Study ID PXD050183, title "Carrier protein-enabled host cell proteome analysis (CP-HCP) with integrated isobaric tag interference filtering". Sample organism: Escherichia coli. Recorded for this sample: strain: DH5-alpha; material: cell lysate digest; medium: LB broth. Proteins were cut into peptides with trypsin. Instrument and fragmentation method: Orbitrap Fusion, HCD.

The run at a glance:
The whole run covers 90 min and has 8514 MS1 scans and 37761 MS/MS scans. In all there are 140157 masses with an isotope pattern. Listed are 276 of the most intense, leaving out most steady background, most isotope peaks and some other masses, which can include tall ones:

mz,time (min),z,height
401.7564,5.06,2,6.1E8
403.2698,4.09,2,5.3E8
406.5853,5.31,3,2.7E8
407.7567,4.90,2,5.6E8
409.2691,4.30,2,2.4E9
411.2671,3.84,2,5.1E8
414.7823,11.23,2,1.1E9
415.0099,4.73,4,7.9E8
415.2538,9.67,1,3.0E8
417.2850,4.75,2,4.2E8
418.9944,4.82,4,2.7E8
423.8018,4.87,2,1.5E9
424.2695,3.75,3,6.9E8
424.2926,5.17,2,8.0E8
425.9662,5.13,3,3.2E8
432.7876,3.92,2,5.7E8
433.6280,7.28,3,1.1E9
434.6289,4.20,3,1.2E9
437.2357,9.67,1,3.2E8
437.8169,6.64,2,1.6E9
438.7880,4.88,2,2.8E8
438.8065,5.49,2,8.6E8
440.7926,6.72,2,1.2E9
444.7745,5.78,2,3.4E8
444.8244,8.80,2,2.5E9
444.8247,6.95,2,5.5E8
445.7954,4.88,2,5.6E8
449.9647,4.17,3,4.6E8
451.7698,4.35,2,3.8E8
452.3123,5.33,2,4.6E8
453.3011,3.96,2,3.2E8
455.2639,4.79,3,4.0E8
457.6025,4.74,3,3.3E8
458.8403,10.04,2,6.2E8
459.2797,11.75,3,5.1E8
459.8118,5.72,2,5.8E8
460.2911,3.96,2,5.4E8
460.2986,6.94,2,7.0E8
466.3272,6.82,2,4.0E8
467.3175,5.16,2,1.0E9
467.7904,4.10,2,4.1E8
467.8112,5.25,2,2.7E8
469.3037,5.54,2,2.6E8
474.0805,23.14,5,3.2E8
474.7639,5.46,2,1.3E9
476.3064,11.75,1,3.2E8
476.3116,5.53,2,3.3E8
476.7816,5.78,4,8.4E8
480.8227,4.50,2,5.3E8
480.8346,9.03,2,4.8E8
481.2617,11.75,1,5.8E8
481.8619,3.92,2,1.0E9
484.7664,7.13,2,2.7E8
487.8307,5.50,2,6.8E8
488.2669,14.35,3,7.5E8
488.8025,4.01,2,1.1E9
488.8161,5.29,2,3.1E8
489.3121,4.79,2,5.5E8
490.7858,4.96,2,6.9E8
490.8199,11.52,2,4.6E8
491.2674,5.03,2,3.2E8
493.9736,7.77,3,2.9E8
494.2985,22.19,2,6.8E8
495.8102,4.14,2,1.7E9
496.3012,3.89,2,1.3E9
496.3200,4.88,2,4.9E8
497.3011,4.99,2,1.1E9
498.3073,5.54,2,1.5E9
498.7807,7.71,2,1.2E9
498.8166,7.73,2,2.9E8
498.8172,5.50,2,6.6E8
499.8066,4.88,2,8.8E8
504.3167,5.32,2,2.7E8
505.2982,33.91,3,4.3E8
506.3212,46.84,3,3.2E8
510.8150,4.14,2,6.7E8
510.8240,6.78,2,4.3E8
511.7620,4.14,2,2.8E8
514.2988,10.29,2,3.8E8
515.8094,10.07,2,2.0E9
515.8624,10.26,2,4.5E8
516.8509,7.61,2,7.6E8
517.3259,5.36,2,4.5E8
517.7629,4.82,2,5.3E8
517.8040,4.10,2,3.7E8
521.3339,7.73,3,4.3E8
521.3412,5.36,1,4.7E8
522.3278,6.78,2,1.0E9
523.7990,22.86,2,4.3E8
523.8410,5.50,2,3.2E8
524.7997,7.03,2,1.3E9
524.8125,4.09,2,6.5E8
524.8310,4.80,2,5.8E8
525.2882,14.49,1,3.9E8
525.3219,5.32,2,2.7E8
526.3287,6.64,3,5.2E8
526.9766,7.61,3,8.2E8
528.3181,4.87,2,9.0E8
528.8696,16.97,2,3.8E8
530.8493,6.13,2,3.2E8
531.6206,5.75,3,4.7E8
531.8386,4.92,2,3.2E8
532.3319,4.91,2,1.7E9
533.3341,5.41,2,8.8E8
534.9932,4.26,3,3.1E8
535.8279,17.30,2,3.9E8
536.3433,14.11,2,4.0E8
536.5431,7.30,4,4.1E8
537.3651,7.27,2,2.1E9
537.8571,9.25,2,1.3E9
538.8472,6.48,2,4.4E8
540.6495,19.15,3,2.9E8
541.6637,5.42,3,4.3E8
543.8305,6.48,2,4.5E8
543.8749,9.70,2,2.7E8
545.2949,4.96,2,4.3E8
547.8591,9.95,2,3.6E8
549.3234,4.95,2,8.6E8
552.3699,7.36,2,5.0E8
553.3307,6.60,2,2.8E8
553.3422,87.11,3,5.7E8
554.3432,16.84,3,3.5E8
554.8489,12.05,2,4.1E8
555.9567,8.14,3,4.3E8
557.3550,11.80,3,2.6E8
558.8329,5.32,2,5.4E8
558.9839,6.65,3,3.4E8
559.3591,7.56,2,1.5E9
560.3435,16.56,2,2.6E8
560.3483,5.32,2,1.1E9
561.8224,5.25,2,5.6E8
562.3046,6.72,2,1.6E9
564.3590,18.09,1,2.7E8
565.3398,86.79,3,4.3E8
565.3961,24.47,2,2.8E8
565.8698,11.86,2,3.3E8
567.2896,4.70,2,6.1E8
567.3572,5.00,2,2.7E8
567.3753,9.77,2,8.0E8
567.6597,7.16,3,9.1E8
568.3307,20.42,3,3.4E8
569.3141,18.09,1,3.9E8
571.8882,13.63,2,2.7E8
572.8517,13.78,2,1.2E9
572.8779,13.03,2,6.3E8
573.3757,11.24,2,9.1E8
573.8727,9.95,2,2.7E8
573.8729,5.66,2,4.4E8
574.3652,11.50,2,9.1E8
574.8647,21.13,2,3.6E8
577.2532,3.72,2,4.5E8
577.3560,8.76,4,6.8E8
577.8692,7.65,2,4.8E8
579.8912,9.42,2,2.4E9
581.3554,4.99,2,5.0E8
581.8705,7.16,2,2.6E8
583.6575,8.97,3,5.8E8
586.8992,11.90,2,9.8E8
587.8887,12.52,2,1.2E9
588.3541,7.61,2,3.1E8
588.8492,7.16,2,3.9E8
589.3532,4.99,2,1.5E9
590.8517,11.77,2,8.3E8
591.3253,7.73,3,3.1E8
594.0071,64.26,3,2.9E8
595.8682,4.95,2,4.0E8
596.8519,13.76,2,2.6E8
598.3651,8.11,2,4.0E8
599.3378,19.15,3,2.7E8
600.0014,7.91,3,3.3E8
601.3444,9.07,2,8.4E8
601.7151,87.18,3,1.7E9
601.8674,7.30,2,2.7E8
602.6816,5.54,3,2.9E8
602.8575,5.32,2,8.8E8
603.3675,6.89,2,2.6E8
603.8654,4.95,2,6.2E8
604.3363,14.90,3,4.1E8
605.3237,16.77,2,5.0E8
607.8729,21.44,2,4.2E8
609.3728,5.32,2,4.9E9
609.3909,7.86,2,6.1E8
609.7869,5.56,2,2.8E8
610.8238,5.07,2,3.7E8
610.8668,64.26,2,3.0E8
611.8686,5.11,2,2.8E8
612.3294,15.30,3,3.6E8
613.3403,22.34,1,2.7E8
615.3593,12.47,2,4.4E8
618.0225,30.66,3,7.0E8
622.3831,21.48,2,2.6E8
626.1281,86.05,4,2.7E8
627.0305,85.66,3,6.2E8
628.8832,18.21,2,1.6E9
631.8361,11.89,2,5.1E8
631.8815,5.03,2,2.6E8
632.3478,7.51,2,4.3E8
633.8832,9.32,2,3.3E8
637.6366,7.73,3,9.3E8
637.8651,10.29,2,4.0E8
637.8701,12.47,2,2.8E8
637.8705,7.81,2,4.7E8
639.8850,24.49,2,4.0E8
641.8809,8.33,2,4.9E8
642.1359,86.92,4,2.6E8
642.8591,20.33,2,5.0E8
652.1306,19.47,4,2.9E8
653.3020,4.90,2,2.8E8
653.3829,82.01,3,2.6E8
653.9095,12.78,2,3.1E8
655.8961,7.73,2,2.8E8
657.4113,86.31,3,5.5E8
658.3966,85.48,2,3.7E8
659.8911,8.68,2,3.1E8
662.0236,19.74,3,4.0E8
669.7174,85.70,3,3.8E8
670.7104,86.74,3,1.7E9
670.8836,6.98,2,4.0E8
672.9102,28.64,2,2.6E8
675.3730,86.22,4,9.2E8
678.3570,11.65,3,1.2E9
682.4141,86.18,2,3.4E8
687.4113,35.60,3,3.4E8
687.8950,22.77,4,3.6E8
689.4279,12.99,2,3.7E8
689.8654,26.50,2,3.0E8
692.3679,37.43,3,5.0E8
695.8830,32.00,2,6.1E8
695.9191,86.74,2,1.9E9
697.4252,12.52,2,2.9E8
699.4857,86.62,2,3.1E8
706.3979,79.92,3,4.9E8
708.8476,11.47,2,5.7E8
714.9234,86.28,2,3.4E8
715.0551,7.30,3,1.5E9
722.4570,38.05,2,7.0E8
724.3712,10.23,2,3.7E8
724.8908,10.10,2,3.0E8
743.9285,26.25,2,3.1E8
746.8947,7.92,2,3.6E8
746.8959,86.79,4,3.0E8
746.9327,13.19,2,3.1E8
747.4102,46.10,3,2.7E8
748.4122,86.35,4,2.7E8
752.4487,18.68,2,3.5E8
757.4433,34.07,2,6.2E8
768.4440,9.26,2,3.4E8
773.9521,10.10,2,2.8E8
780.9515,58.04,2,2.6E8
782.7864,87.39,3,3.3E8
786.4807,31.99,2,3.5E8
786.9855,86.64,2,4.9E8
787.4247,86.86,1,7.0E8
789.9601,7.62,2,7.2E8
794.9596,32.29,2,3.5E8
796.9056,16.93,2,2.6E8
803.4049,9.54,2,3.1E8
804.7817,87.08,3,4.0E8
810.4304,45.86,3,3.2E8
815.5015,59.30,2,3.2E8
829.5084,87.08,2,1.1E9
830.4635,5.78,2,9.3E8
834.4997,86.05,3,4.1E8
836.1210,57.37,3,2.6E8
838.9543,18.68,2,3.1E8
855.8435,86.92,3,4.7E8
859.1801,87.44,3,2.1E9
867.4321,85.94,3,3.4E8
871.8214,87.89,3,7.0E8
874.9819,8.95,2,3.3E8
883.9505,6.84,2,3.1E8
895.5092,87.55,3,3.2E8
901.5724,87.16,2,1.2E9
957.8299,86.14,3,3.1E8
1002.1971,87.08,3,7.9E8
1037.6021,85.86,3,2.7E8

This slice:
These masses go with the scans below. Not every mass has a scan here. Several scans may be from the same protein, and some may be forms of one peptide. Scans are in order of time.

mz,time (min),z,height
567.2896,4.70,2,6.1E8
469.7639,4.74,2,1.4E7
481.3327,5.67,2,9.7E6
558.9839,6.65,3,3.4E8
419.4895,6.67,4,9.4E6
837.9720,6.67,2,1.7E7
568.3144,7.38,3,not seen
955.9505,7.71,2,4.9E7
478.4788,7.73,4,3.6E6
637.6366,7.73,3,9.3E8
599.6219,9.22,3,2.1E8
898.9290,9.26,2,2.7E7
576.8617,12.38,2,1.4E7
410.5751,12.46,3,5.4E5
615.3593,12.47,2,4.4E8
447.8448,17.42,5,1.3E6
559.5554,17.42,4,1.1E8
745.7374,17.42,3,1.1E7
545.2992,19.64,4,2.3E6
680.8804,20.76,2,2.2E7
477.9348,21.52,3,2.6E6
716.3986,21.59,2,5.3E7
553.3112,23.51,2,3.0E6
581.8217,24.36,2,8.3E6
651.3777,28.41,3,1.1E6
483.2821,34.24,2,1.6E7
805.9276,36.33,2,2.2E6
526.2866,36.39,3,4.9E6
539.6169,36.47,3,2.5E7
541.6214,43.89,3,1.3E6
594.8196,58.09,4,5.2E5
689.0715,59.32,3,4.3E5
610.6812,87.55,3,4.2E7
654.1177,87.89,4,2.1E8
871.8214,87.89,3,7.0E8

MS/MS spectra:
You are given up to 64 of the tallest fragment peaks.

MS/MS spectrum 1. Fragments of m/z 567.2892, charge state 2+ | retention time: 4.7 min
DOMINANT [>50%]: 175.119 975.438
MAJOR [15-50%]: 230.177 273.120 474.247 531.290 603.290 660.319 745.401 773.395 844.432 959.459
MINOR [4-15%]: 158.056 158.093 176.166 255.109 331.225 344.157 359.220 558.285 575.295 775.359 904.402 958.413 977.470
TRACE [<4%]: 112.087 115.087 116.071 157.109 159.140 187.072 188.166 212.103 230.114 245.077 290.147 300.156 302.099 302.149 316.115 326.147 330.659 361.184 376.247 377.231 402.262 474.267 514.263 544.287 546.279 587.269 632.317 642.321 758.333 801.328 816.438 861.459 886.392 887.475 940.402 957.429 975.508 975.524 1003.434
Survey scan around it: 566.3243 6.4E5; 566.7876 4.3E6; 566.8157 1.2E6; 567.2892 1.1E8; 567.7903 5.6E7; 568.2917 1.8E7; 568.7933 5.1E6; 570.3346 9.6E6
Candidate: [+229.1629]-EDEGLADR, probability 99%
From: Alkyl hydroperoxide reductase C (ahpC, P0AE10)
Marked peaks: 175.119 y1 | 474.247 b2 | 959.459 b7 | 773.395 b5 | 660.319 y6 | 531.290 y5 | 844.432 b6 | 603.290 b3 | 273.120 y2-NH3 | 775.359 y7 | 558.285 parent-H2O++ | 158.093 y1-NH3 | 344.157 y3-NH3 | 575.295 a3 | 642.321 y6-H2O | 290.147 y2 | 187.072 int EG | 361.184 y3 | 302.099 int DEG | 112.087 imm. R-NH3 | 816.438 a6 | 300.156 int EGL | 157.109 y1-H2O | 758.333 y7-NH3 | 474.267 y4 | 514.263 y5-NH3 | 245.077 int DE

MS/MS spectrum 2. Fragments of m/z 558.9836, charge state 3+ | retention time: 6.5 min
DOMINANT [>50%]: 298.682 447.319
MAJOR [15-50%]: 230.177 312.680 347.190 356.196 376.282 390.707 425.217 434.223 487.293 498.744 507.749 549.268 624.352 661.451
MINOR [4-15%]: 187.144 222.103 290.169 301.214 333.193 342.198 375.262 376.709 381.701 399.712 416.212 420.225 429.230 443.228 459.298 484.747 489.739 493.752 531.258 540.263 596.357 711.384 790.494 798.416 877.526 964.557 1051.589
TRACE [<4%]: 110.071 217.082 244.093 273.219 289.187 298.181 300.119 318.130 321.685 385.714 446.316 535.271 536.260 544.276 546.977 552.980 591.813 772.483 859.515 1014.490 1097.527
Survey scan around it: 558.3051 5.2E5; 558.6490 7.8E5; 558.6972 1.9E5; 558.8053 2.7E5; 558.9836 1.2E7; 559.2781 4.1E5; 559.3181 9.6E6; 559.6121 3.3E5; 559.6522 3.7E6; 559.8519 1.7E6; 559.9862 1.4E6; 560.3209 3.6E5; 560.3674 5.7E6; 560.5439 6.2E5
Candidate: [+229.1629]-AWHSSSETIAK[+229.1629], probability 99%
From: Alkyl hydroperoxide reductase C (ahpC, P0AE10)
Marked peaks: 447.319 y2 | 312.680 b3++ | 549.268 b8-H2O++ | 356.196 b4++ | 376.282 y1 | 390.707 b5-H2O++ | 661.451 y4 | 434.223 b6-H2O++ | 347.190 b4-H2O++ | 624.352 b3 | 487.293 b2 | 498.744 b7-H2O++ | 507.749 b7++ | 399.712 b5++ | 443.228 b6++ | 877.526 y6 | 301.214 b1 | 790.494 y5 | 964.557 y7 | 596.357 a3 | 711.384 b4 | 459.298 a2 | 1051.589 y8 | 798.416 b5 | 772.483 y5-H2O | 300.119 int SET-H2O | 110.071 imm. H | 1014.490 b7 | 1097.527 b8-H2O | 217.082 int SE | 318.130 int SET | 552.980 parent-H2O+++ | 859.515 y6-H2O | 273.219 a1

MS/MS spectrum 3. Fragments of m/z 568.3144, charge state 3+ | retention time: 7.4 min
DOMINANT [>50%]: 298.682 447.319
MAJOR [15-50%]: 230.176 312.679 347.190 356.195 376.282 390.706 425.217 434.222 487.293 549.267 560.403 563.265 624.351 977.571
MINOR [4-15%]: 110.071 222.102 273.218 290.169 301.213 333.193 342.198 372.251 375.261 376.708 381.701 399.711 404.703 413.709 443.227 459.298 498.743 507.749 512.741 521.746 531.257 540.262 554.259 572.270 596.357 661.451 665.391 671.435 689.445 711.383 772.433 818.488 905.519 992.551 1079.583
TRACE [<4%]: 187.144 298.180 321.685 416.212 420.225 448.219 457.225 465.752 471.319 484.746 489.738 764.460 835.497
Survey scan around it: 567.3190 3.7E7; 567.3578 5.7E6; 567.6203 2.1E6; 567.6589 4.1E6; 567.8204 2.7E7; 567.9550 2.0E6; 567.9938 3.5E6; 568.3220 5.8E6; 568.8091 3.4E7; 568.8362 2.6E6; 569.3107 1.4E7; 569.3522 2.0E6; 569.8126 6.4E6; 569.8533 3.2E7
Relative to scan 2, this peptide measures about 27.99 Da heavier. Shared peaks include scan 2's b3++, b4, b4++, b5++, b6++, b7++, y1 and y2. Moved by the same mass: that scan's y4 to 689.445, y5 to 818.488, y6 to 905.519, y7 to 992.551, y8 to 1079.583.
Candidate: [+229.1629]-AWHSSSET[+27.9949]IAK[+229.1629], probability 85%; other, probability 15%
From: Alkyl hydroperoxide reductase C (ahpC, P0AE10)
Marked peaks: 447.319 y2 | 312.679 b3++ | 376.282 y1 | 356.195 b4++ | 560.403 y3 | 563.265 b8-H2O++ | 390.706 b5-H2O++ | 434.222 b6-H2O++ | 624.351 b3 | 487.293 b2 | 347.190 b4-H2O++ | 301.213 b1 | 498.743 b7-H2O++ | 507.749 b7++ | 671.435 y4-H2O | 399.711 b5++ | 596.357 a3 | 992.551 y7 | 572.270 b8++ | 905.519 y6 | 711.383 b4 | 459.298 a2 | 1079.583 y8 | 443.227 b6++ | 273.218 a1 | 818.488 y5 | 689.445 y4 | 110.071 imm. H

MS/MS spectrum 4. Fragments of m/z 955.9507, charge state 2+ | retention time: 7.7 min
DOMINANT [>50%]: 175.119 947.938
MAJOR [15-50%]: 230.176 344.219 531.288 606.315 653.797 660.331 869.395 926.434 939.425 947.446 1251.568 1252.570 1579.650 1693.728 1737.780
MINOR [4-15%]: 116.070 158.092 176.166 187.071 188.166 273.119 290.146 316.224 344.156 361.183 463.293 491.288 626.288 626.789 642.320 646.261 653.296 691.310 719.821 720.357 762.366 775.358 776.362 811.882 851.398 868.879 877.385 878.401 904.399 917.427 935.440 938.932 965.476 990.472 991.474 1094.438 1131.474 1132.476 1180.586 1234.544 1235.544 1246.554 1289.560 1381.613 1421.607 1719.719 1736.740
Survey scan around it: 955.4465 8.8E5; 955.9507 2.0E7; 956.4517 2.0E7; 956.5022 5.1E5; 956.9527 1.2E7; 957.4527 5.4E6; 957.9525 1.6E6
Compared with scan 1, this peptide measures about 777.32 Da heavier. Shared peaks include scan 1's y1, y2, y3, y5, y6 and y7. Shifted by that mass: scan 1's b2 to 1251.568 (b8 here).
Candidate: [+229.1629]-NFDNMREDEGLADR, probability 99%
From: Alkyl hydroperoxide reductase C (ahpC, P0AE10)
Marked peaks: 175.119 y1 | 606.315 b3 | 660.331 y6 | 947.446 parent-NH3++ | 531.288 y5 | 344.219 b1 | 1251.568 b8 | 720.357 b4 | 626.789 b8++ M+1 | 158.092 y1-NH3 | 653.296 y11++ | 273.119 y2-NH3 | 642.320 y6-H2O | 1235.544 b8-NH3 M+1 | 626.288 b8++ | 463.293 a2 | 316.224 a1 | 775.358 y7 | 1234.544 b8-NH3 | 868.879 b13++ | 344.156 y3-NH3 | 491.288 b2 | 851.398 b5 | 361.183 y3 | 904.399 y8 | 290.146 y2 | 1719.719 b13-NH3 | 990.472 b6-NH3 | 187.071 int EG

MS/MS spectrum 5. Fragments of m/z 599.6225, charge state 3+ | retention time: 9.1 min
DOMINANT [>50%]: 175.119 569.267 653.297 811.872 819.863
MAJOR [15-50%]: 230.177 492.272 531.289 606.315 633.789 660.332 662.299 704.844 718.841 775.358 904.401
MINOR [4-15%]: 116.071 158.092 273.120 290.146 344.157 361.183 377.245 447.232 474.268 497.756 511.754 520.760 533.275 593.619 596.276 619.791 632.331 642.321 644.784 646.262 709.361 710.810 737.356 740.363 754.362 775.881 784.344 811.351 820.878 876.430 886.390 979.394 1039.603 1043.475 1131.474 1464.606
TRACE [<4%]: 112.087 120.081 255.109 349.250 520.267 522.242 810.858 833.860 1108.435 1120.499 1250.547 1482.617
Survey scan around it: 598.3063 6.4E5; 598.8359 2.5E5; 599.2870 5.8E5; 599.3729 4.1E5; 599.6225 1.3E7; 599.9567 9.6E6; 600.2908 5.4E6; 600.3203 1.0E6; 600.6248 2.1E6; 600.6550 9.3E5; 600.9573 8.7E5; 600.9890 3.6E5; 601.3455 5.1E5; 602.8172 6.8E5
Compared with scan 4, this peptide measures about 114.04 Da lighter. The peaks in common include that scan's y1, y2, y3, y5, y6, y7, y8 and y11++. Shifted by that mass, divided by the ion's charge: that scan's b2 to 377.245 (b1 here), b3 to 492.272 (b2 here), b4 to 606.315 (b3 here), b5 to 737.356 (b4 here), b8++ to 569.267 (b7++ here).
Candidate: [+229.1629]-FDNMREDEGLADR, probability 99%
From: Alkyl hydroperoxide reductase C (ahpC, P0AE10)
Marked peaks: 175.119 y1 | 569.267 b7++ | 811.872 b12++ | 653.297 y11++ | 492.272 b2 | 660.332 y6 | 662.299 b9++ | 606.315 b3 | 531.289 y5 | 718.841 b10++ | 904.401 y8 | 775.358 y7 | 633.789 b8++ | 754.362 b11++ | 737.356 b4 | 447.232 b5++ | 273.120 y2-NH3 | 158.092 y1-NH3 | 361.183 y3 | 593.619 parent-H2O+++ | 876.430 b5-NH3 | 644.784 y11-NH3++ | 642.321 y6-H2O | 710.810 y12++ | 344.157 y3-NH3 | 886.390 y8-H2O | 377.245 b1 | 1043.475 y9-NH3 | 596.276 y10++ | 511.754 b6++ | 709.361 a4 | 290.146 y2 | 474.268 y4 | 112.087 imm. R-NH3 | 1120.499 b7-NH3 | 522.242 y9-NH3++ | 349.250 a1 | 120.081 imm. F

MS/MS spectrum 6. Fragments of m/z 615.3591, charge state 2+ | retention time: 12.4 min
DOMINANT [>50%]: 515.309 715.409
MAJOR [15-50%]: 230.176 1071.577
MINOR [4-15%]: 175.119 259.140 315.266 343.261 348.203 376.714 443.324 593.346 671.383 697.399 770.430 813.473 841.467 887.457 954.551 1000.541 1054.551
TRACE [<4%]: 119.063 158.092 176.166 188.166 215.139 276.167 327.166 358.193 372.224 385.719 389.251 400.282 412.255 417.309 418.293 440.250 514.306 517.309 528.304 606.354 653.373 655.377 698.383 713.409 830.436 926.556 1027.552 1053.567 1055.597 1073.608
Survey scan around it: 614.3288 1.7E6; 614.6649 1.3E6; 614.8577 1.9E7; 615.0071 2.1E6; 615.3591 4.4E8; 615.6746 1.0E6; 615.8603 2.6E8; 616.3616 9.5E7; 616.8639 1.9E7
Candidate: [+229.1629]-IGDPTGALTR, probability 99%
From: Alkyl hydroperoxide reductase C (ahpC, P0AE10)
Marked peaks: 715.409 y7 | 515.309 b3 | 841.467 b7 | 175.119 y1 | 887.457 y9 | 315.266 a1 | 343.261 b1 | 770.430 b6 | 259.140 y2-NH3 | 954.551 b8 | 813.473 a7 | 697.399 y7-H2O | 698.383 y7-NH3 | 606.354 parent-H2O++ | 400.282 b2 | 327.166 int PTGA | 158.092 y1-NH3 | 372.224 y3-NH3 | 440.250 int PTGAL | 517.309 y5 | 713.409 b5 | 276.167 y2 | 1055.597 b9 | 926.556 a8 | 215.139 int LT | 389.251 y3 | 830.436 y8

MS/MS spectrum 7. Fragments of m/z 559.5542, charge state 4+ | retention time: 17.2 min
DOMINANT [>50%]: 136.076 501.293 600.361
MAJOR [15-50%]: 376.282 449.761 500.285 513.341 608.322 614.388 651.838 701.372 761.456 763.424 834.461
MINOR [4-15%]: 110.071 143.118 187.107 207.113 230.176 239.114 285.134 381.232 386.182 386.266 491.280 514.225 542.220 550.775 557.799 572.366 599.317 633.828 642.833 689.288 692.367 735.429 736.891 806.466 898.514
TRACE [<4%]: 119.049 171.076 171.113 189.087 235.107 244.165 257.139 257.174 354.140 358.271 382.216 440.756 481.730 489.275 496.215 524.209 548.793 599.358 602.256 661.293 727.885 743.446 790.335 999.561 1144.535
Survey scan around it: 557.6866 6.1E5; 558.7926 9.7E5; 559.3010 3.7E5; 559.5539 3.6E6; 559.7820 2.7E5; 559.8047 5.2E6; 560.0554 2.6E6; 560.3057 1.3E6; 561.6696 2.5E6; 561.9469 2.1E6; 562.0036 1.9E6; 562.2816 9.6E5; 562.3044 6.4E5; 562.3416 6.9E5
Candidate: [+229.1629]-GVDVYAVSTDTHFTHK[+229.1629], probability 99%
From: Alkyl hydroperoxide reductase C (ahpC, P0AE10)
Marked peaks: 600.361 b4 | 501.293 b3 | 136.076 imm. Y | 763.424 b5 | 651.838 y9++ | 614.388 y3 | 834.461 b6 | 761.456 y4 | 513.341 y2 | 376.282 y1 | 500.285 y6++ | 701.372 y10++ | 449.761 y5++ | 608.322 y8++ | 736.891 y11++ | 642.833 y9-H2O++ | 557.799 y7++ | 735.429 a5 | 110.071 imm. H | 239.114 int TH | 898.514 y5 | 572.366 a4 | 187.107 int VS | 386.266 b2 | 143.118 int AV-CO | 285.134 int HF | 386.182 int THF | 692.367 y10-H2O++ | 381.232 y4++ | 806.466 a6 | 491.280 y6-H2O++ | 207.113 int YA-CO | 599.317 y8-H2O++ | 235.107 int YA | 257.174 y2++ | 727.885 y11-H2O++ | 354.140 int DTH | 743.446 y4-H2O | 257.139 int HF-CO | 440.756 y5-H2O++ | 189.087 int ST | 548.793 y7-H2O++ | 358.271 a2 | 171.113 int AV | 171.076 int ST-H2O | 999.561 y6

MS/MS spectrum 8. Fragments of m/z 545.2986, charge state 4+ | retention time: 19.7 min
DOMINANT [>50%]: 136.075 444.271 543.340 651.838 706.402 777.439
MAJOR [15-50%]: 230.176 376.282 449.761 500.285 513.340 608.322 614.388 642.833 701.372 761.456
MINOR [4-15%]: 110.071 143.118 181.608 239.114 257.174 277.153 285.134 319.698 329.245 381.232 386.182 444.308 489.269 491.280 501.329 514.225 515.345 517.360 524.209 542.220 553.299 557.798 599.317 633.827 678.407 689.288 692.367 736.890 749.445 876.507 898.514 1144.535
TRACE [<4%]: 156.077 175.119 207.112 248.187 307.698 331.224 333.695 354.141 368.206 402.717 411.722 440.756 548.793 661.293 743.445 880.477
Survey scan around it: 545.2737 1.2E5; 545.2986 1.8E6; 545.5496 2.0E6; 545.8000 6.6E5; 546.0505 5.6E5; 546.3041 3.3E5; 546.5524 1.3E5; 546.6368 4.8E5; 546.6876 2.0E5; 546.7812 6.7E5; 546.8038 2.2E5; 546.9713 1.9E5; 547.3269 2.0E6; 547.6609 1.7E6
Against scan 7, this peptide measures about 57.02 Da lighter. Shared peaks include scan 7's y5, y5++, y6++, y7++, y8++, y9++, y10++ and y11++. Shifted by that mass: that scan's b2 to 329.245 (b1 here), b3 to 444.271 (b2 here), b4 to 543.340 (b3 here), b5 to 706.402 (b4 here), b6 to 777.439 (b5 here).
Candidate: [+229.1629]-VDVYAVSTDTHFTHK[+229.1629], probability 99%
From: Alkyl hydroperoxide reductase C (ahpC, P0AE10)
Marked peaks: 543.340 b3 | 706.402 b4 | 444.271 b2 | 777.439 b5 | 651.838 y9++ | 136.075 imm. Y | 614.388 y3 | 761.456 y4 | 376.282 y1 | 513.340 y2 | 500.285 y6++ | 701.372 y10++ | 449.761 y5++ | 608.322 y8++ | 642.833 y9-H2O++ | 110.071 imm. H | 557.798 y7++ | 515.345 a3 | 736.890 y11++ | 678.407 a4 | 898.514 y5 | 749.445 a5 | 239.114 int TH | 285.134 int HF | 329.245 b1 | 491.280 y6-H2O++ | 257.174 y2++ | 381.232 y4++ | 386.182 int THF | 599.317 y8-H2O++ | 692.367 y10-H2O++ | 876.507 b6 | 548.793 y7-H2O++ | 743.445 y4-H2O | 354.141 int DTH | 440.756 y5-H2O++ | 307.698 y3++

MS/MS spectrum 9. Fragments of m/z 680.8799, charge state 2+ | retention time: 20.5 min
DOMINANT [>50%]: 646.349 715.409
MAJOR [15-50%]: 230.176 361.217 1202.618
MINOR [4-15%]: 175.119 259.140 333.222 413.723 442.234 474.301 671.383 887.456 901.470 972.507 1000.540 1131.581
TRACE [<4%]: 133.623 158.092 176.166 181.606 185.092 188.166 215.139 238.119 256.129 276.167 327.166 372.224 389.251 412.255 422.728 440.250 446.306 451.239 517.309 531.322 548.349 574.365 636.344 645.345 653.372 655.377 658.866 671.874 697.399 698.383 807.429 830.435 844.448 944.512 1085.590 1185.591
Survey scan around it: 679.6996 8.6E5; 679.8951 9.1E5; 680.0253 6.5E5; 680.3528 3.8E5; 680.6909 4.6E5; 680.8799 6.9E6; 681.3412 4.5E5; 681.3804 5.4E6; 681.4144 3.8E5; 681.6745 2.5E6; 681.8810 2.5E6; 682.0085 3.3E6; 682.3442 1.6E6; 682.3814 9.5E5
Against scan 6, the neutral mass is about 131.04 Da heavier. The peaks in common include that scan's y1, y2, y3, y5, y7, y8 and y9. Shifted by that mass: that scan's b1 to 474.301 (b2 here), b2 to 531.322 (b3 here), b3 to 646.349 (b4 here), b5 to 844.448 (b6 here), b6 to 901.470 (b7 here).
Candidate: [+229.1629]-MIGDPTGALTR, probability 99%
From: Alkyl hydroperoxide reductase C (ahpC, P0AE10)
Marked peaks: 715.409 y7 | 646.349 b4 | 361.217 b1 | 175.119 y1 | 972.507 b8 | 333.222 a1 | 1000.540 y10 | 474.301 b2 | 887.456 y9 | 901.470 b7 | 259.140 y2-NH3 | 698.383 y7-NH3 | 697.399 y7-H2O | 531.322 b3 | 671.874 parent-H2O++ | 446.306 a2 | 327.166 int PTGA | 1085.590 b9 | 944.512 a8 | 440.250 int PTGAL | 158.092 y1-NH3 | 372.224 y3-NH3 | 517.309 y5 | 276.167 y2 | 844.448 b6 | 830.435 y8 | 215.139 int LT | 389.251 y3 | 238.119 int PTG-H2O | 256.129 int PTG

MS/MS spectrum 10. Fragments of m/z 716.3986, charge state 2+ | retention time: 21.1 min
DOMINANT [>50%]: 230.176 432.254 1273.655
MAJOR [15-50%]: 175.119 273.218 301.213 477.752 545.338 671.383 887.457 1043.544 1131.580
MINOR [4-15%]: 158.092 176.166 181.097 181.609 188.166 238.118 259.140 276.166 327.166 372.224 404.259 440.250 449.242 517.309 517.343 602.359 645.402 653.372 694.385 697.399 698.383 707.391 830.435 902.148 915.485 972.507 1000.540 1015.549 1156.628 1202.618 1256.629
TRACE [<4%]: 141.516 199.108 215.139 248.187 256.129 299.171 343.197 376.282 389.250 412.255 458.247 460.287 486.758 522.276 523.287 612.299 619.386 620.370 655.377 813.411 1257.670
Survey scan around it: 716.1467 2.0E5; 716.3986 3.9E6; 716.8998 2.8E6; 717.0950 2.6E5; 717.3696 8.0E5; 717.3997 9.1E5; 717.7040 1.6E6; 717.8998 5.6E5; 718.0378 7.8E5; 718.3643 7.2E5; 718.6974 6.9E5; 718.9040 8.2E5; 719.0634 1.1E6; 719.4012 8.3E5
Relative to scan 9, the neutral mass is about 71.04 Da heavier. Recurring here: scan 9's y1, y2, y3, y5, y8, y9 and y10. Shifted by that mass: scan 9's b2 to 545.338 (b3 here), b3 to 602.359 (b4 here), b6 to 915.485 (b7 here), b7 to 972.507 (b8 here), b8 to 1043.544 (b9 here).
Candidate: [+229.1629]-AMIGDPTGALTR, probability 99%
From: Alkyl hydroperoxide reductase C (ahpC, P0AE10)
Marked peaks: 175.119 y1 | 545.338 b3 | 1131.580 y11 | 1043.544 b9 | 887.457 y9 | 698.383 y7-NH3 | 1000.540 y10 | 259.140 y2-NH3 | 602.359 b4 | 327.166 int PTGA | 697.399 y7-H2O | 517.343 a3 | 972.507 b8 | 707.391 parent-H2O++ | 1156.628 b10 | 158.092 y1-NH3 | 440.250 int PTGAL | 517.309 y5 | 372.224 y3-NH3 | 276.166 y2 | 1015.549 a9 | 181.097 int PT-H2O | 830.435 y8 | 915.485 b7 | 238.118 int PTG-H2O | 256.129 int PTG | 389.250 y3 | 215.139 int LT | 813.411 y8-NH3 | 1257.670 b11 | 460.287 y4 | 343.197 int TGAL | 199.108 int PT

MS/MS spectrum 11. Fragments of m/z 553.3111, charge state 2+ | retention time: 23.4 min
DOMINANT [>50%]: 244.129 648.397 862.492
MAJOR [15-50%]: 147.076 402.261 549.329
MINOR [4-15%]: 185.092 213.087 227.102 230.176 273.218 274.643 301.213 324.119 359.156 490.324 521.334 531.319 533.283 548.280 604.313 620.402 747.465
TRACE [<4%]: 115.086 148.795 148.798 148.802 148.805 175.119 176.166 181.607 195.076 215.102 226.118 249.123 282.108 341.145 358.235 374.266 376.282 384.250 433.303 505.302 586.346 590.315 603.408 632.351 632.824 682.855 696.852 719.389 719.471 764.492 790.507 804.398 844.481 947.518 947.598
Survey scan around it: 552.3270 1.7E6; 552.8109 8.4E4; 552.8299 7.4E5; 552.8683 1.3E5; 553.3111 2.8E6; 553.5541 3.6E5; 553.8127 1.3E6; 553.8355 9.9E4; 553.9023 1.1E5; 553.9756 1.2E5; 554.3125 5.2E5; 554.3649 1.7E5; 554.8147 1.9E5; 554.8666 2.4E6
Candidate: [+229.1629]-ATFVVDPQ, probability 99%
From: Alkyl hydroperoxide reductase C (ahpC, P0AE10)
Marked peaks: 244.129 y2 | 862.492 b6 | 648.397 b4 | 549.329 b3 | 147.076 y1 | 402.261 b2 | 747.465 b5 | 301.213 b1 | 620.402 a4 | 521.334 a3 | 227.102 y2-NH3 | 359.156 y3 | 185.092 int DP-CO | 273.218 a1 | 213.087 int DP | 531.319 b3-H2O | 719.471 a5 | 374.266 a2 | 226.118 y2-H2O | 249.123 int TF | 384.250 b2-H2O | 215.102 int VD | 341.145 y3-H2O | 844.481 b6-H2O

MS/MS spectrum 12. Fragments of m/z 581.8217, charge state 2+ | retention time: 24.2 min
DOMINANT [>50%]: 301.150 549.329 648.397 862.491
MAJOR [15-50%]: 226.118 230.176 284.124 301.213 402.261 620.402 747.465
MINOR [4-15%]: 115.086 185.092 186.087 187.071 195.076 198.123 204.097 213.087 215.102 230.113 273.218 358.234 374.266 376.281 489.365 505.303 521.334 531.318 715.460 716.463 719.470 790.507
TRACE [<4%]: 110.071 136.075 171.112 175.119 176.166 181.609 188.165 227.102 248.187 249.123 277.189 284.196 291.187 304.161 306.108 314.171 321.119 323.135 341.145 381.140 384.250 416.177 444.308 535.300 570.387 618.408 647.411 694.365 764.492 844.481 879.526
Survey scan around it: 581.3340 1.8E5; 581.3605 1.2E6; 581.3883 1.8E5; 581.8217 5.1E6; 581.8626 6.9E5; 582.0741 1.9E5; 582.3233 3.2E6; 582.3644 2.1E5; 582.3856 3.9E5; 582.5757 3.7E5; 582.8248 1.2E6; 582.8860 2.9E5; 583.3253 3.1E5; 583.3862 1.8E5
Relative to scan 11, this peptide measures about 57.02 Da heavier. Shared peaks include scan 11's b1, b2, b3, b4, b5 and b6. Shifted by that mass: that scan's y1 to 204.097 (y2 here), y2 to 301.150 (y3 here), y3 to 416.177 (y4 here).
Candidate: [+229.1629]-ATFVVDPQG, probability 99%
From: Alkyl hydroperoxide reductase C (ahpC, P0AE10)
Marked peaks: 862.491 b6 | 648.397 b4 | 549.329 b3 | 301.150 y3 | 226.118 int PQ | 284.124 y3-NH3 | 747.465 b5 | 402.261 b2 | 620.402 a4 | 301.213 b1 | 204.097 y2 | 187.071 y2-NH3 | 521.334 a3 | 186.087 y2-H2O | 198.123 int PQ-CO | 185.092 int DP-CO | 213.087 int DP | 531.318 b3-H2O | 273.218 a1 | 719.470 a5 | 215.102 int VD | 374.266 a2 | 341.145 int DPQ | 416.177 y4 | 844.481 b6-H2O | 384.250 b2-H2O | 249.123 int TF | 314.171 int VVD

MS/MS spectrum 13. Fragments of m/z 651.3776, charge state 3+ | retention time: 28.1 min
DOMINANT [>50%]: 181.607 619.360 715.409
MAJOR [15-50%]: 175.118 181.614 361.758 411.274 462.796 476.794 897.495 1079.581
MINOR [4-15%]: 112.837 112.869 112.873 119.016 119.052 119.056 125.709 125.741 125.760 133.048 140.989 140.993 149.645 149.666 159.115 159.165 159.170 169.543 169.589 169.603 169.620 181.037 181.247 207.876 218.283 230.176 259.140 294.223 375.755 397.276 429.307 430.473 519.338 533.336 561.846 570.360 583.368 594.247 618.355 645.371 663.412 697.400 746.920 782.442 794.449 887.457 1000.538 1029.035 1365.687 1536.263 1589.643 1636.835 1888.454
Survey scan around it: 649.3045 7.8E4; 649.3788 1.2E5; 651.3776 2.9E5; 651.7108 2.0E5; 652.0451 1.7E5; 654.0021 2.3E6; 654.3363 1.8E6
Compared with scan 10, this peptide measures about 520.33 Da heavier. The peaks in common include scan 10's y1, y9 and y10.
Candidate: [+229.1629]-K[+229.1629]YAMIGDPTGALTR, probability 99%
From: Alkyl hydroperoxide reductase C (ahpC, P0AE10)
Marked peaks: 715.409 y7 | 619.360 b7++ | 411.274 b3++ | 476.794 b4++ | 175.118 y1 | 533.336 b5++ | 746.920 b10++ | 375.755 b2++ | 887.457 y9 | 294.223 b1++ | 561.846 b6++ | 782.442 b11++ | 259.140 y2-NH3 | 1365.687 y13 | 618.355 y6 | 1000.538 y10 | 645.371 parent-H2O+++ | 697.400 y7-H2O

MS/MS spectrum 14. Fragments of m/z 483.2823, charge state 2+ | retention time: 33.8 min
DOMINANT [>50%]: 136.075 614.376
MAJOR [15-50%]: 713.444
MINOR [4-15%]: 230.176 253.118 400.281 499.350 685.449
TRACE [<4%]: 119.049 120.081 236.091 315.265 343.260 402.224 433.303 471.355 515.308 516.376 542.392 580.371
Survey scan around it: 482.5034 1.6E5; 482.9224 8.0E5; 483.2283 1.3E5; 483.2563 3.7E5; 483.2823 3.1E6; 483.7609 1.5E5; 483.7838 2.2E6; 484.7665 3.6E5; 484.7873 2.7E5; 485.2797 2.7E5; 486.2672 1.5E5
Candidate: [+229.1629]-LGVDVYA, probability 95%
From: Alkyl hydroperoxide reductase C (ahpC, P0AE10)
Marked peaks: 614.376 b4 | 136.075 imm. Y | 713.444 b5 | 253.118 y2 | 499.350 b3 | 685.449 a5 | 400.281 b2 | 343.260 b1 | 315.265 a1 | 471.355 a3

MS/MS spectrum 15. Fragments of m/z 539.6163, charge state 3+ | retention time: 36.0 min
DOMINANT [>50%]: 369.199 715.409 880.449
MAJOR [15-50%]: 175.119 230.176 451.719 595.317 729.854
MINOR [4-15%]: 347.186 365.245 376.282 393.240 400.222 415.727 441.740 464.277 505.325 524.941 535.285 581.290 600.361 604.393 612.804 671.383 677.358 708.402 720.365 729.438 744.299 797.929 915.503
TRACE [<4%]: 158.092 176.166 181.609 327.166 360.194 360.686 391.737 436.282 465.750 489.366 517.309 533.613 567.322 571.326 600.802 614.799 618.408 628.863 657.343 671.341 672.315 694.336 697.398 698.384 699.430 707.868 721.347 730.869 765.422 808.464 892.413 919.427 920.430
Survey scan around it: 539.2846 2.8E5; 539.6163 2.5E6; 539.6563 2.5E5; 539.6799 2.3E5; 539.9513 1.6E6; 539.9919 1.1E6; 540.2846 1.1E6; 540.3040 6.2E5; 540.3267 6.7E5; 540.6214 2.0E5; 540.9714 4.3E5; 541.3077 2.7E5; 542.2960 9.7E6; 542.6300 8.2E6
Relative to scan 9, this peptide measures about 256.08 Da heavier. Shared peaks include that scan's y1, y5 and y7.
Candidate: [+229.1629]-YAMIGDPTGALTR with a sodium ion in place of a proton (+21.982 Da); the site is not settled, probability 90%
From: Alkyl hydroperoxide reductase C (ahpC, P0AE10)
Marked peaks: 715.409 y7 | 595.317 b3 | 175.119 y1 | 464.277 b2 | 600.361 y6-H2O | 393.240 b1 | 708.402 b4 | 612.804 y12++ | 365.245 a1 | 765.422 b5 | 533.613 parent-H2O+++ | 892.413 y9-NH3 | 517.309 y5 | 327.166 int PTGA | 698.384 y7-NH3 | 697.398 y7-H2O | 567.322 a3 | 436.282 a2 | 158.092 y1-NH3

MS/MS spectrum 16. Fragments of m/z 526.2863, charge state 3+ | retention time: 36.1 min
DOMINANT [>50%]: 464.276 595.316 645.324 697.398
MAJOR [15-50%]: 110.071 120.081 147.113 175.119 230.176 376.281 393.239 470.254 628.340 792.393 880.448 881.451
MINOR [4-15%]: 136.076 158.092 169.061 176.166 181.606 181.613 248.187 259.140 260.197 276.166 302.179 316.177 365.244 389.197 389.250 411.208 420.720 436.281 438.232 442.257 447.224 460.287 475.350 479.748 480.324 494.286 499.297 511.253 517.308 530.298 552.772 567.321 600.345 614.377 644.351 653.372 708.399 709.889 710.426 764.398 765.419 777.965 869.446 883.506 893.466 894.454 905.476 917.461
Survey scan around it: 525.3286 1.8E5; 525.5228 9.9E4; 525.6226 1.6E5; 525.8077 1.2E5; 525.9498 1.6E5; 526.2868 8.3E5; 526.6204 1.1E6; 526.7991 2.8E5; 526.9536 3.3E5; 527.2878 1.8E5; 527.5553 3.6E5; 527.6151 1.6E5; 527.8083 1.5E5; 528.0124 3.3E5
Against scan 15, the neutral mass is about 39.99 Da lighter. Recurring here: that scan's b3, b4, b5, y1 and y5.
Candidate: [+229.1629]-YAMIGDPT[-18.0106]GALTR, probability 90%
From: Alkyl hydroperoxide reductase C (ahpC, P0AE10)
Marked peaks: 595.316 b3 | 697.398 y7 | 175.119 y1 | 881.451 b6 M+1 | 880.448 b6 | 567.321 a3 | 136.076 imm. Y | 389.250 y3 | 708.399 b4 | 259.140 y2-NH3 | 765.419 b5 | 517.308 y5 | 276.166 y2 | 600.345 y6 | 158.092 y1-NH3 | 460.287 y4 | 869.446 y9 | 499.297 y5-H2O

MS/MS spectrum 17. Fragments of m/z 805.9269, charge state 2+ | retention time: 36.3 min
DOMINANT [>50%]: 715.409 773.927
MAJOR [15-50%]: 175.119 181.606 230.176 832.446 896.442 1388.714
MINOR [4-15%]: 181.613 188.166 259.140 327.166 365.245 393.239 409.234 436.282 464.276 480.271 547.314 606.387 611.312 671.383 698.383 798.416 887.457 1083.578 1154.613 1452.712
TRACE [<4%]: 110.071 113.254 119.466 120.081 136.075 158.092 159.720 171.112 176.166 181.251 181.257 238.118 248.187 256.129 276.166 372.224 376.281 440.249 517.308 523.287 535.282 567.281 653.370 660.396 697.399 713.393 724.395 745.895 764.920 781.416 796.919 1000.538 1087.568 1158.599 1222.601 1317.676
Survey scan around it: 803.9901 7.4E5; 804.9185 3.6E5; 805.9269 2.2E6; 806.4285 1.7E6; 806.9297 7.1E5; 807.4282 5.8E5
Compared with scan 15, this peptide measures about 5.99 Da lighter. Shared peaks include scan 15's b1, b2, y1, y5 and y7.
Candidate: [+229.1629]-YAM[+15.9949]IGDPTGALTR, probability 99%
From: Alkyl hydroperoxide reductase C (ahpC, P0AE10)
Marked peaks: 715.409 y7 | 773.927 parent-CH4SO++ | 832.446 b6-CH4SO | 896.442 b6 | 175.119 y1 | 393.239 b1 | 464.276 b2 | 365.245 a1 | 887.457 y9 | 611.312 b3 | 1154.613 y12-CH4SO | 259.140 y2-NH3 | 327.166 int PTGA | 1083.578 y11-CH4SO | 698.383 y7-NH3 | 436.282 a2 | 517.308 y5 | 1317.676 b11-H2O | 1000.538 y10 | 660.396 b4-CH4SO | 781.416 b5 | 440.249 int PTGAL | 697.399 y7-H2O | 158.092 y1-NH3 | 372.224 y3-NH3 | 724.395 b4 | 256.129 int PTG | 238.118 int PTG-H2O | 796.919 parent-H2O++ | 1087.568 b9-CH4SO | 1158.599 b10-CH4SO | 136.075 imm. Y | 171.112 int IG | 276.166 y2 | 1222.601 b10

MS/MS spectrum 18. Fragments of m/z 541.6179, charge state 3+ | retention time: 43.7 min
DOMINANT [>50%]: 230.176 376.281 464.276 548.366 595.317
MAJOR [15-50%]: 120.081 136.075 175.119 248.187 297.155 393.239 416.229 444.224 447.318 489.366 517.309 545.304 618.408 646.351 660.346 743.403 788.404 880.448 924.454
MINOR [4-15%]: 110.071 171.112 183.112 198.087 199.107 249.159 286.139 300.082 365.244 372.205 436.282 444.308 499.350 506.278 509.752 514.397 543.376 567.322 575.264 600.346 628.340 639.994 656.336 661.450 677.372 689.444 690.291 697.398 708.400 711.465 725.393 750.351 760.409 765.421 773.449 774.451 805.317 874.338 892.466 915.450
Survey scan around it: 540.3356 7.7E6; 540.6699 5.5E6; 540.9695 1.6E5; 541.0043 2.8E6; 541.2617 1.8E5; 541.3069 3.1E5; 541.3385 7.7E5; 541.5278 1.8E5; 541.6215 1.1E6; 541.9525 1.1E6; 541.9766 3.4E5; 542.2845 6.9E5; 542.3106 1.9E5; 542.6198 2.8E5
Candidate: [+229.1629]-YAMIGDPTGALT[+27.9949]R, probability 50%; [+229.1629]-YAMIGDPT[+27.9949]GALTR, probability 35%; other, probability 15%
From: Alkyl hydroperoxide reductase C (ahpC, P0AE10)
Marked peaks (best match): 595.317 b3 | 464.276 b2 | 743.403 y7 | 880.448 b6 | 646.351 y6 | 393.239 b1 | 136.075 imm. Y | 175.119 y1 | 545.304 y5 | 628.340 y6-H2O | 372.205 y7++ | 567.322 a3 | 765.421 b5 | 725.393 y7-H2O | 708.400 b4 | 365.244 a1 | 436.282 a2 | 286.139 int IGD | 915.450 y9

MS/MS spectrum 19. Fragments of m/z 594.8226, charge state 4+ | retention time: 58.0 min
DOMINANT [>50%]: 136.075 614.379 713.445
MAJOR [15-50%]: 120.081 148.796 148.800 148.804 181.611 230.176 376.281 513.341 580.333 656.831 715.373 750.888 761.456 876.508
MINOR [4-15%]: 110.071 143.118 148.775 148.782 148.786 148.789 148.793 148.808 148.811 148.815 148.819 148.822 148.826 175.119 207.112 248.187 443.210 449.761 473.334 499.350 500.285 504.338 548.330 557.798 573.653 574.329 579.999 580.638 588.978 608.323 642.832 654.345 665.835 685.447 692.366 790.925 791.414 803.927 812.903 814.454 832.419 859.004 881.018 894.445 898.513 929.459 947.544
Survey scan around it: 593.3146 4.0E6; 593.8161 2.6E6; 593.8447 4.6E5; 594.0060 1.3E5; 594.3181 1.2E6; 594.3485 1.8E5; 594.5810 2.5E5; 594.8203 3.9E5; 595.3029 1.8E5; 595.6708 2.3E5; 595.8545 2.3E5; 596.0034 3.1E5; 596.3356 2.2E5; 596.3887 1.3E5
Against scan 7, the neutral mass is about 141.07 Da heavier. Shared peaks include scan 7's y1, y2, y4, y5, y5++, y6++, y7++ and y8++.
Candidate: [+229.1629]-LGVDVYAVS[+27.9949]TDTHFTHK[+229.1629], probability 85%; [+229.1629]-LGVDVYAVST[+27.9949]DTHFTHK[+229.1629], probability 5%
From: Alkyl hydroperoxide reductase C (ahpC, P0AE10)
Marked peaks (best match): 614.379 b4 | 136.075 imm. Y | 713.445 b5 | 376.281 y1 | 876.508 b6 | 513.341 y2 | 120.081 imm. F | 750.888 y11++ | 715.373 y10++ | 656.831 y9-H2O++ | 761.456 y4 | 110.071 imm. H | 500.285 y6++ | 665.835 y9++ | 947.544 b7 | 898.513 y5 | 449.761 y5++ | 608.323 y8++ | 499.350 b3 | 685.447 a5 | 832.419 y12++ | 557.798 y7++

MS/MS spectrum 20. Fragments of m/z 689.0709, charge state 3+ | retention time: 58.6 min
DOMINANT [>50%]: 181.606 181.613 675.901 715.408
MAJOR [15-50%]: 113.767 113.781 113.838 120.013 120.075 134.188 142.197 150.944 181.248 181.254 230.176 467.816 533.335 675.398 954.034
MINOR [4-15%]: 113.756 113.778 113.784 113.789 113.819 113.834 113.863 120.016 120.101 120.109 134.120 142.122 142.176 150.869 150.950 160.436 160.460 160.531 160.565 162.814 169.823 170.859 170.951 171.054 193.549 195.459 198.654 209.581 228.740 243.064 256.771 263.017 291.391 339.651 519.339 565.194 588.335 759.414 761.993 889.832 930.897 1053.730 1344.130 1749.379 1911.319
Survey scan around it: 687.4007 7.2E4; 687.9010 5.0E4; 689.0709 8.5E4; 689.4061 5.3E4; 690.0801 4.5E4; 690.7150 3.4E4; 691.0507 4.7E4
Compared with scan 13, this peptide measures about 113.08 Da heavier. Recurring here: scan 13's y7. Moved by the same mass, divided by the ion's charge: scan 13's b3++ to 467.816 (b4++ here), b4++ to 533.335 (b5++ here), b7++ to 675.901 (b8++ here).
Candidate: [+229.1629]-IK[+229.1629]YAMIGDPTGALTR, probability 60%; other, probability 40%
From: Alkyl hydroperoxide reductase C (ahpC, P0AE10), if the peptide is right
Marked peaks: 715.408 y7 | 675.901 b8++ | 467.816 b4++ | 533.335 b5++

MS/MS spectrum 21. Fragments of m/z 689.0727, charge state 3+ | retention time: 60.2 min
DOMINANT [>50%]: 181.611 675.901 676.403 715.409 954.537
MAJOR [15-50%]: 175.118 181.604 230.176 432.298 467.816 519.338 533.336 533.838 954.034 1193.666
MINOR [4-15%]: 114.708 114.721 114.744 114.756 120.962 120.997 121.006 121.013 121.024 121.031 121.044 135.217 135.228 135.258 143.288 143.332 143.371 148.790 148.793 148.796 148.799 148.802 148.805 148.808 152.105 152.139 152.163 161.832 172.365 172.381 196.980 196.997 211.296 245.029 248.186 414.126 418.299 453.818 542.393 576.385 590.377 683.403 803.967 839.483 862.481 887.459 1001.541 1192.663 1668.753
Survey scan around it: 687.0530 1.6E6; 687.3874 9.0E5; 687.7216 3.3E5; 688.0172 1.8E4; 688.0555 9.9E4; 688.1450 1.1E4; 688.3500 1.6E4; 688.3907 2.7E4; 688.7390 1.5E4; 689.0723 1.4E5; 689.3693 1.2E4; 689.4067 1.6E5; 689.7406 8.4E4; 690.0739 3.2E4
Relative to scan 13, this peptide measures about 113.09 Da heavier. Shared peaks include scan 13's y1, y7 and y9. Moved by the same mass, divided by the ion's charge: that scan's b2++ to 432.298 (b3++ here), b3++ to 467.816 (b4++ here), b4++ to 533.336 (b5++ here), b7++ to 675.901 (b8++ here).
Candidate: [+229.1629]-IK[+229.1629]YAMIGDPTGALTR, probability 90%
From: Alkyl hydroperoxide reductase C (ahpC, P0AE10)
Marked peaks: 676.403 b8++ M+1 | 715.409 y7 | 675.901 b8++ | 467.816 b4++ | 533.838 b5++ M+1 | 533.336 b5++ | 432.298 b3++ | 175.118 y1 | 887.459 y9 | 683.403 parent-NH3+++

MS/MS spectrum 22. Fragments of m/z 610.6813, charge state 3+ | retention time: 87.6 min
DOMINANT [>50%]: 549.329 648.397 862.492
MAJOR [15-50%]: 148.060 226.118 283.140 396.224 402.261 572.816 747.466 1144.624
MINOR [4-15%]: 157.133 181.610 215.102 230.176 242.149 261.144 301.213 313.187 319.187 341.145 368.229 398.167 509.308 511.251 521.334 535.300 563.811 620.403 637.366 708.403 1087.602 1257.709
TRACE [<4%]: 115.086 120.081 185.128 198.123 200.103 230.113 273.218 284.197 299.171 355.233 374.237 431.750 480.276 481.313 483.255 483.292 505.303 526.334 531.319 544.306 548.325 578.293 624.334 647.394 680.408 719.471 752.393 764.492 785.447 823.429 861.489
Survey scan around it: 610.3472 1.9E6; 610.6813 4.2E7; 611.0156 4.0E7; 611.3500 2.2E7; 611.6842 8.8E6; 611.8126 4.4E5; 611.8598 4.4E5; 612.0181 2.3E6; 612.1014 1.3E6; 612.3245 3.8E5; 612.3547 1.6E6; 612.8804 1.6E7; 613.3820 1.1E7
Relative to scan 12, this peptide measures about 667.39 Da heavier. Recurring here: that scan's b1, b2, b3, b4, b5 and b6.
Candidate: [+229.1629]-ATFVVDPQGIIQAIE, probability 99%
From: Alkyl hydroperoxide reductase C (ahpC, P0AE10)
Marked peaks: 862.492 b6 | 648.397 b4 | 549.329 b3 | 747.466 b5 | 283.140 int PQG | 148.060 y1 | 226.118 int PQ | 396.224 int PQGI | 402.261 b2 | 1144.624 b9 | 242.149 int IQ | 261.144 y2 | 620.403 a4 | 521.334 a3 | 509.308 int PQGII | 398.167 int DPQG | 313.187 int IQA | 215.102 int VD | 301.213 b1 | 637.366 int PQGIIQ | 157.133 int AI-CO | 341.145 int DPQ | 1087.602 b8 | 1257.709 b10 | 531.319 b3-H2O | 200.103 int QA | 719.471 a5 | 120.081 imm. F | 273.218 a1 | 299.171 int QGI | 198.123 int PQ-CO | 185.128 int AI | 355.233 int IIQ | 284.197 int GII

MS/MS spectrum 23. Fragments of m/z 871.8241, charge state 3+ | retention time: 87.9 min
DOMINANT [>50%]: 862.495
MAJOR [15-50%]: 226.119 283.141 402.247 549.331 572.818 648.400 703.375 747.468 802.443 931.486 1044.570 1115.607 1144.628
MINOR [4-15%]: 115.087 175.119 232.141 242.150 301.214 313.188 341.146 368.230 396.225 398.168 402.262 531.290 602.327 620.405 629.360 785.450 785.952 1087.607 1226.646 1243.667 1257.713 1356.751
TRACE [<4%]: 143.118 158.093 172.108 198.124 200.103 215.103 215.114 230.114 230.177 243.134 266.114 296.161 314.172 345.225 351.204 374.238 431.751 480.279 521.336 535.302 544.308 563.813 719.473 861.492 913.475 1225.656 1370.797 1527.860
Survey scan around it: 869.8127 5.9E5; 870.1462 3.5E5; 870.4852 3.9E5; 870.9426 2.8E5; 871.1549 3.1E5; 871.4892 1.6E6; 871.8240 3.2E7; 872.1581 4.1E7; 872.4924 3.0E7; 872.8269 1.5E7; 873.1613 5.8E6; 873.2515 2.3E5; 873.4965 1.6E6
Compared with scan 22, the neutral mass is about 783.43 Da heavier. Shared peaks include that scan's b4, b5, b6, b8, b9 and b10. Moved by the same mass: that scan's y1 to 931.486 (y9 here), y2 to 1044.570 (y10 here).
Candidate: [+229.1629]-ATFVVDPQGIIQAIEVTAEGIGR, probability 99%
From: Alkyl hydroperoxide reductase C (ahpC, P0AE10)
Marked peaks: 862.495 b6 | 648.400 b4 | 283.141 int PQG | 747.468 b5 | 226.119 int PQ | 931.486 y9 | 1044.570 y10 | 402.247 y4 | 1115.607 y11 | 802.443 y8 | 703.375 y7 | 1144.628 b9 | 1243.667 y12 | 602.327 y6 | 1356.751 y13 | 242.150 int IQ | 232.141 y2 | 313.188 int IQA | 531.290 y5 | 398.168 int DPQG | 1226.646 y12-NH3 | 175.119 y1 | 396.225 int PQGI | 1257.713 b10 | 341.146 int DPQ | 1087.607 b8 | 200.103 int QA | 215.114 y2-NH3 | 215.103 int VD | 172.108 int QA-CO | 314.172 int VVD | 243.134 int IE | 913.475 y9-H2O | 158.093 y1-NH3 | 198.124 int PQ-CO | 1225.656 y12-H2O | 345.225 y3 | 1370.797 b11

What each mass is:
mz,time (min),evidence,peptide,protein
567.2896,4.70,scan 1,[+229.1629]-EDEGLADR,ahpC
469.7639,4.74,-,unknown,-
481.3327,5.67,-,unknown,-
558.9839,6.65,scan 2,[+229.1629]-AWHSSSETIAK[+229.1629],ahpC
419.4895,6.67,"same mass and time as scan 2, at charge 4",[+229.1629]-AWHSSSETIAK[+229.1629],ahpC
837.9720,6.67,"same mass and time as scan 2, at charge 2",[+229.1629]-AWHSSSETIAK[+229.1629],ahpC
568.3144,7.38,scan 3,[+229.1629]-AWHSSSET[+27.9949]IAK[+229.1629],ahpC
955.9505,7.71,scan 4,[+229.1629]-NFDNMREDEGLADR,ahpC
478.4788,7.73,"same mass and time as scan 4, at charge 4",[+229.1629]-NFDNMREDEGLADR,ahpC
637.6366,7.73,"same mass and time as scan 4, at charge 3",[+229.1629]-NFDNMREDEGLADR,ahpC
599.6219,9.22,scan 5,[+229.1629]-FDNMREDEGLADR,ahpC
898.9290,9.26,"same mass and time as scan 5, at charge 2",[+229.1629]-FDNMREDEGLADR,ahpC
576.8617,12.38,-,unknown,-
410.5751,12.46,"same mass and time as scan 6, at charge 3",[+229.1629]-IGDPTGALTR,ahpC
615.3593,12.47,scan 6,[+229.1629]-IGDPTGALTR,ahpC
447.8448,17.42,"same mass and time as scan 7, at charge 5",[+229.1629]-GVDVYAVSTDTHFTHK[+229.1629],ahpC
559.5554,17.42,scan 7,[+229.1629]-GVDVYAVSTDTHFTHK[+229.1629],ahpC
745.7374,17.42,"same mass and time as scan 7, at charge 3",[+229.1629]-GVDVYAVSTDTHFTHK[+229.1629],ahpC
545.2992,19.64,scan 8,[+229.1629]-VDVYAVSTDTHFTHK[+229.1629],ahpC
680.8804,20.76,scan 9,[+229.1629]-MIGDPTGALTR,ahpC
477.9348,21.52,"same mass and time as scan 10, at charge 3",[+229.1629]-AMIGDPTGALTR,ahpC
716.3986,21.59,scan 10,[+229.1629]-AMIGDPTGALTR,ahpC
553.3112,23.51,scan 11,[+229.1629]-ATFVVDPQ,ahpC
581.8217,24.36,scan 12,[+229.1629]-ATFVVDPQG,ahpC
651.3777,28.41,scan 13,[+229.1629]-K[+229.1629]YAMIGDPTGALTR,ahpC
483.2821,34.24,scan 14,[+229.1629]-LGVDVYA,ahpC
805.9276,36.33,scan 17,[+229.1629]-YAM[+15.9949]IGDPTGALTR,ahpC
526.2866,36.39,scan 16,[+229.1629]-YAMIGDPT[-18.0106]GALTR,ahpC
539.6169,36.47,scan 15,"[+229.1629]-YAMIGDPTGALTR and a sodium ion in place of a proton (+21.982 Da), position not fixed by the fragments",ahpC
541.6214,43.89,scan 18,[+229.1629]-YAMIGDPTGALT[+27.9949]R (site uncertain),ahpC
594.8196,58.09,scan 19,[+229.1629]-LGVDVYAVS[+27.9949]TDTHFTHK[+229.1629] (site uncertain),ahpC
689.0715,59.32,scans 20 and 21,[+229.1629]-IK[+229.1629]YAMIGDPTGALTR,ahpC
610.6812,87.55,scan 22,[+229.1629]-ATFVVDPQGIIQAIE,ahpC
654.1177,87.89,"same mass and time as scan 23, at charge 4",[+229.1629]-ATFVVDPQGIIQAIEVTAEGIGR,ahpC
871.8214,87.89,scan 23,[+229.1629]-ATFVVDPQGIIQAIEVTAEGIGR,ahpC

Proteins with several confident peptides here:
- Scans 1, 2, 3, 4, 5, 6, 7, 8, 9, 10, 11, 12, 13, 14, 15, 16, 17, 18, 19, 21, 22 and 23: 18 peptides of Alkyl hydroperoxide reductase C (ahpC, P0AE10). These scans cover residues 64-143 of its 187 residues. Scan 20 may belong here too.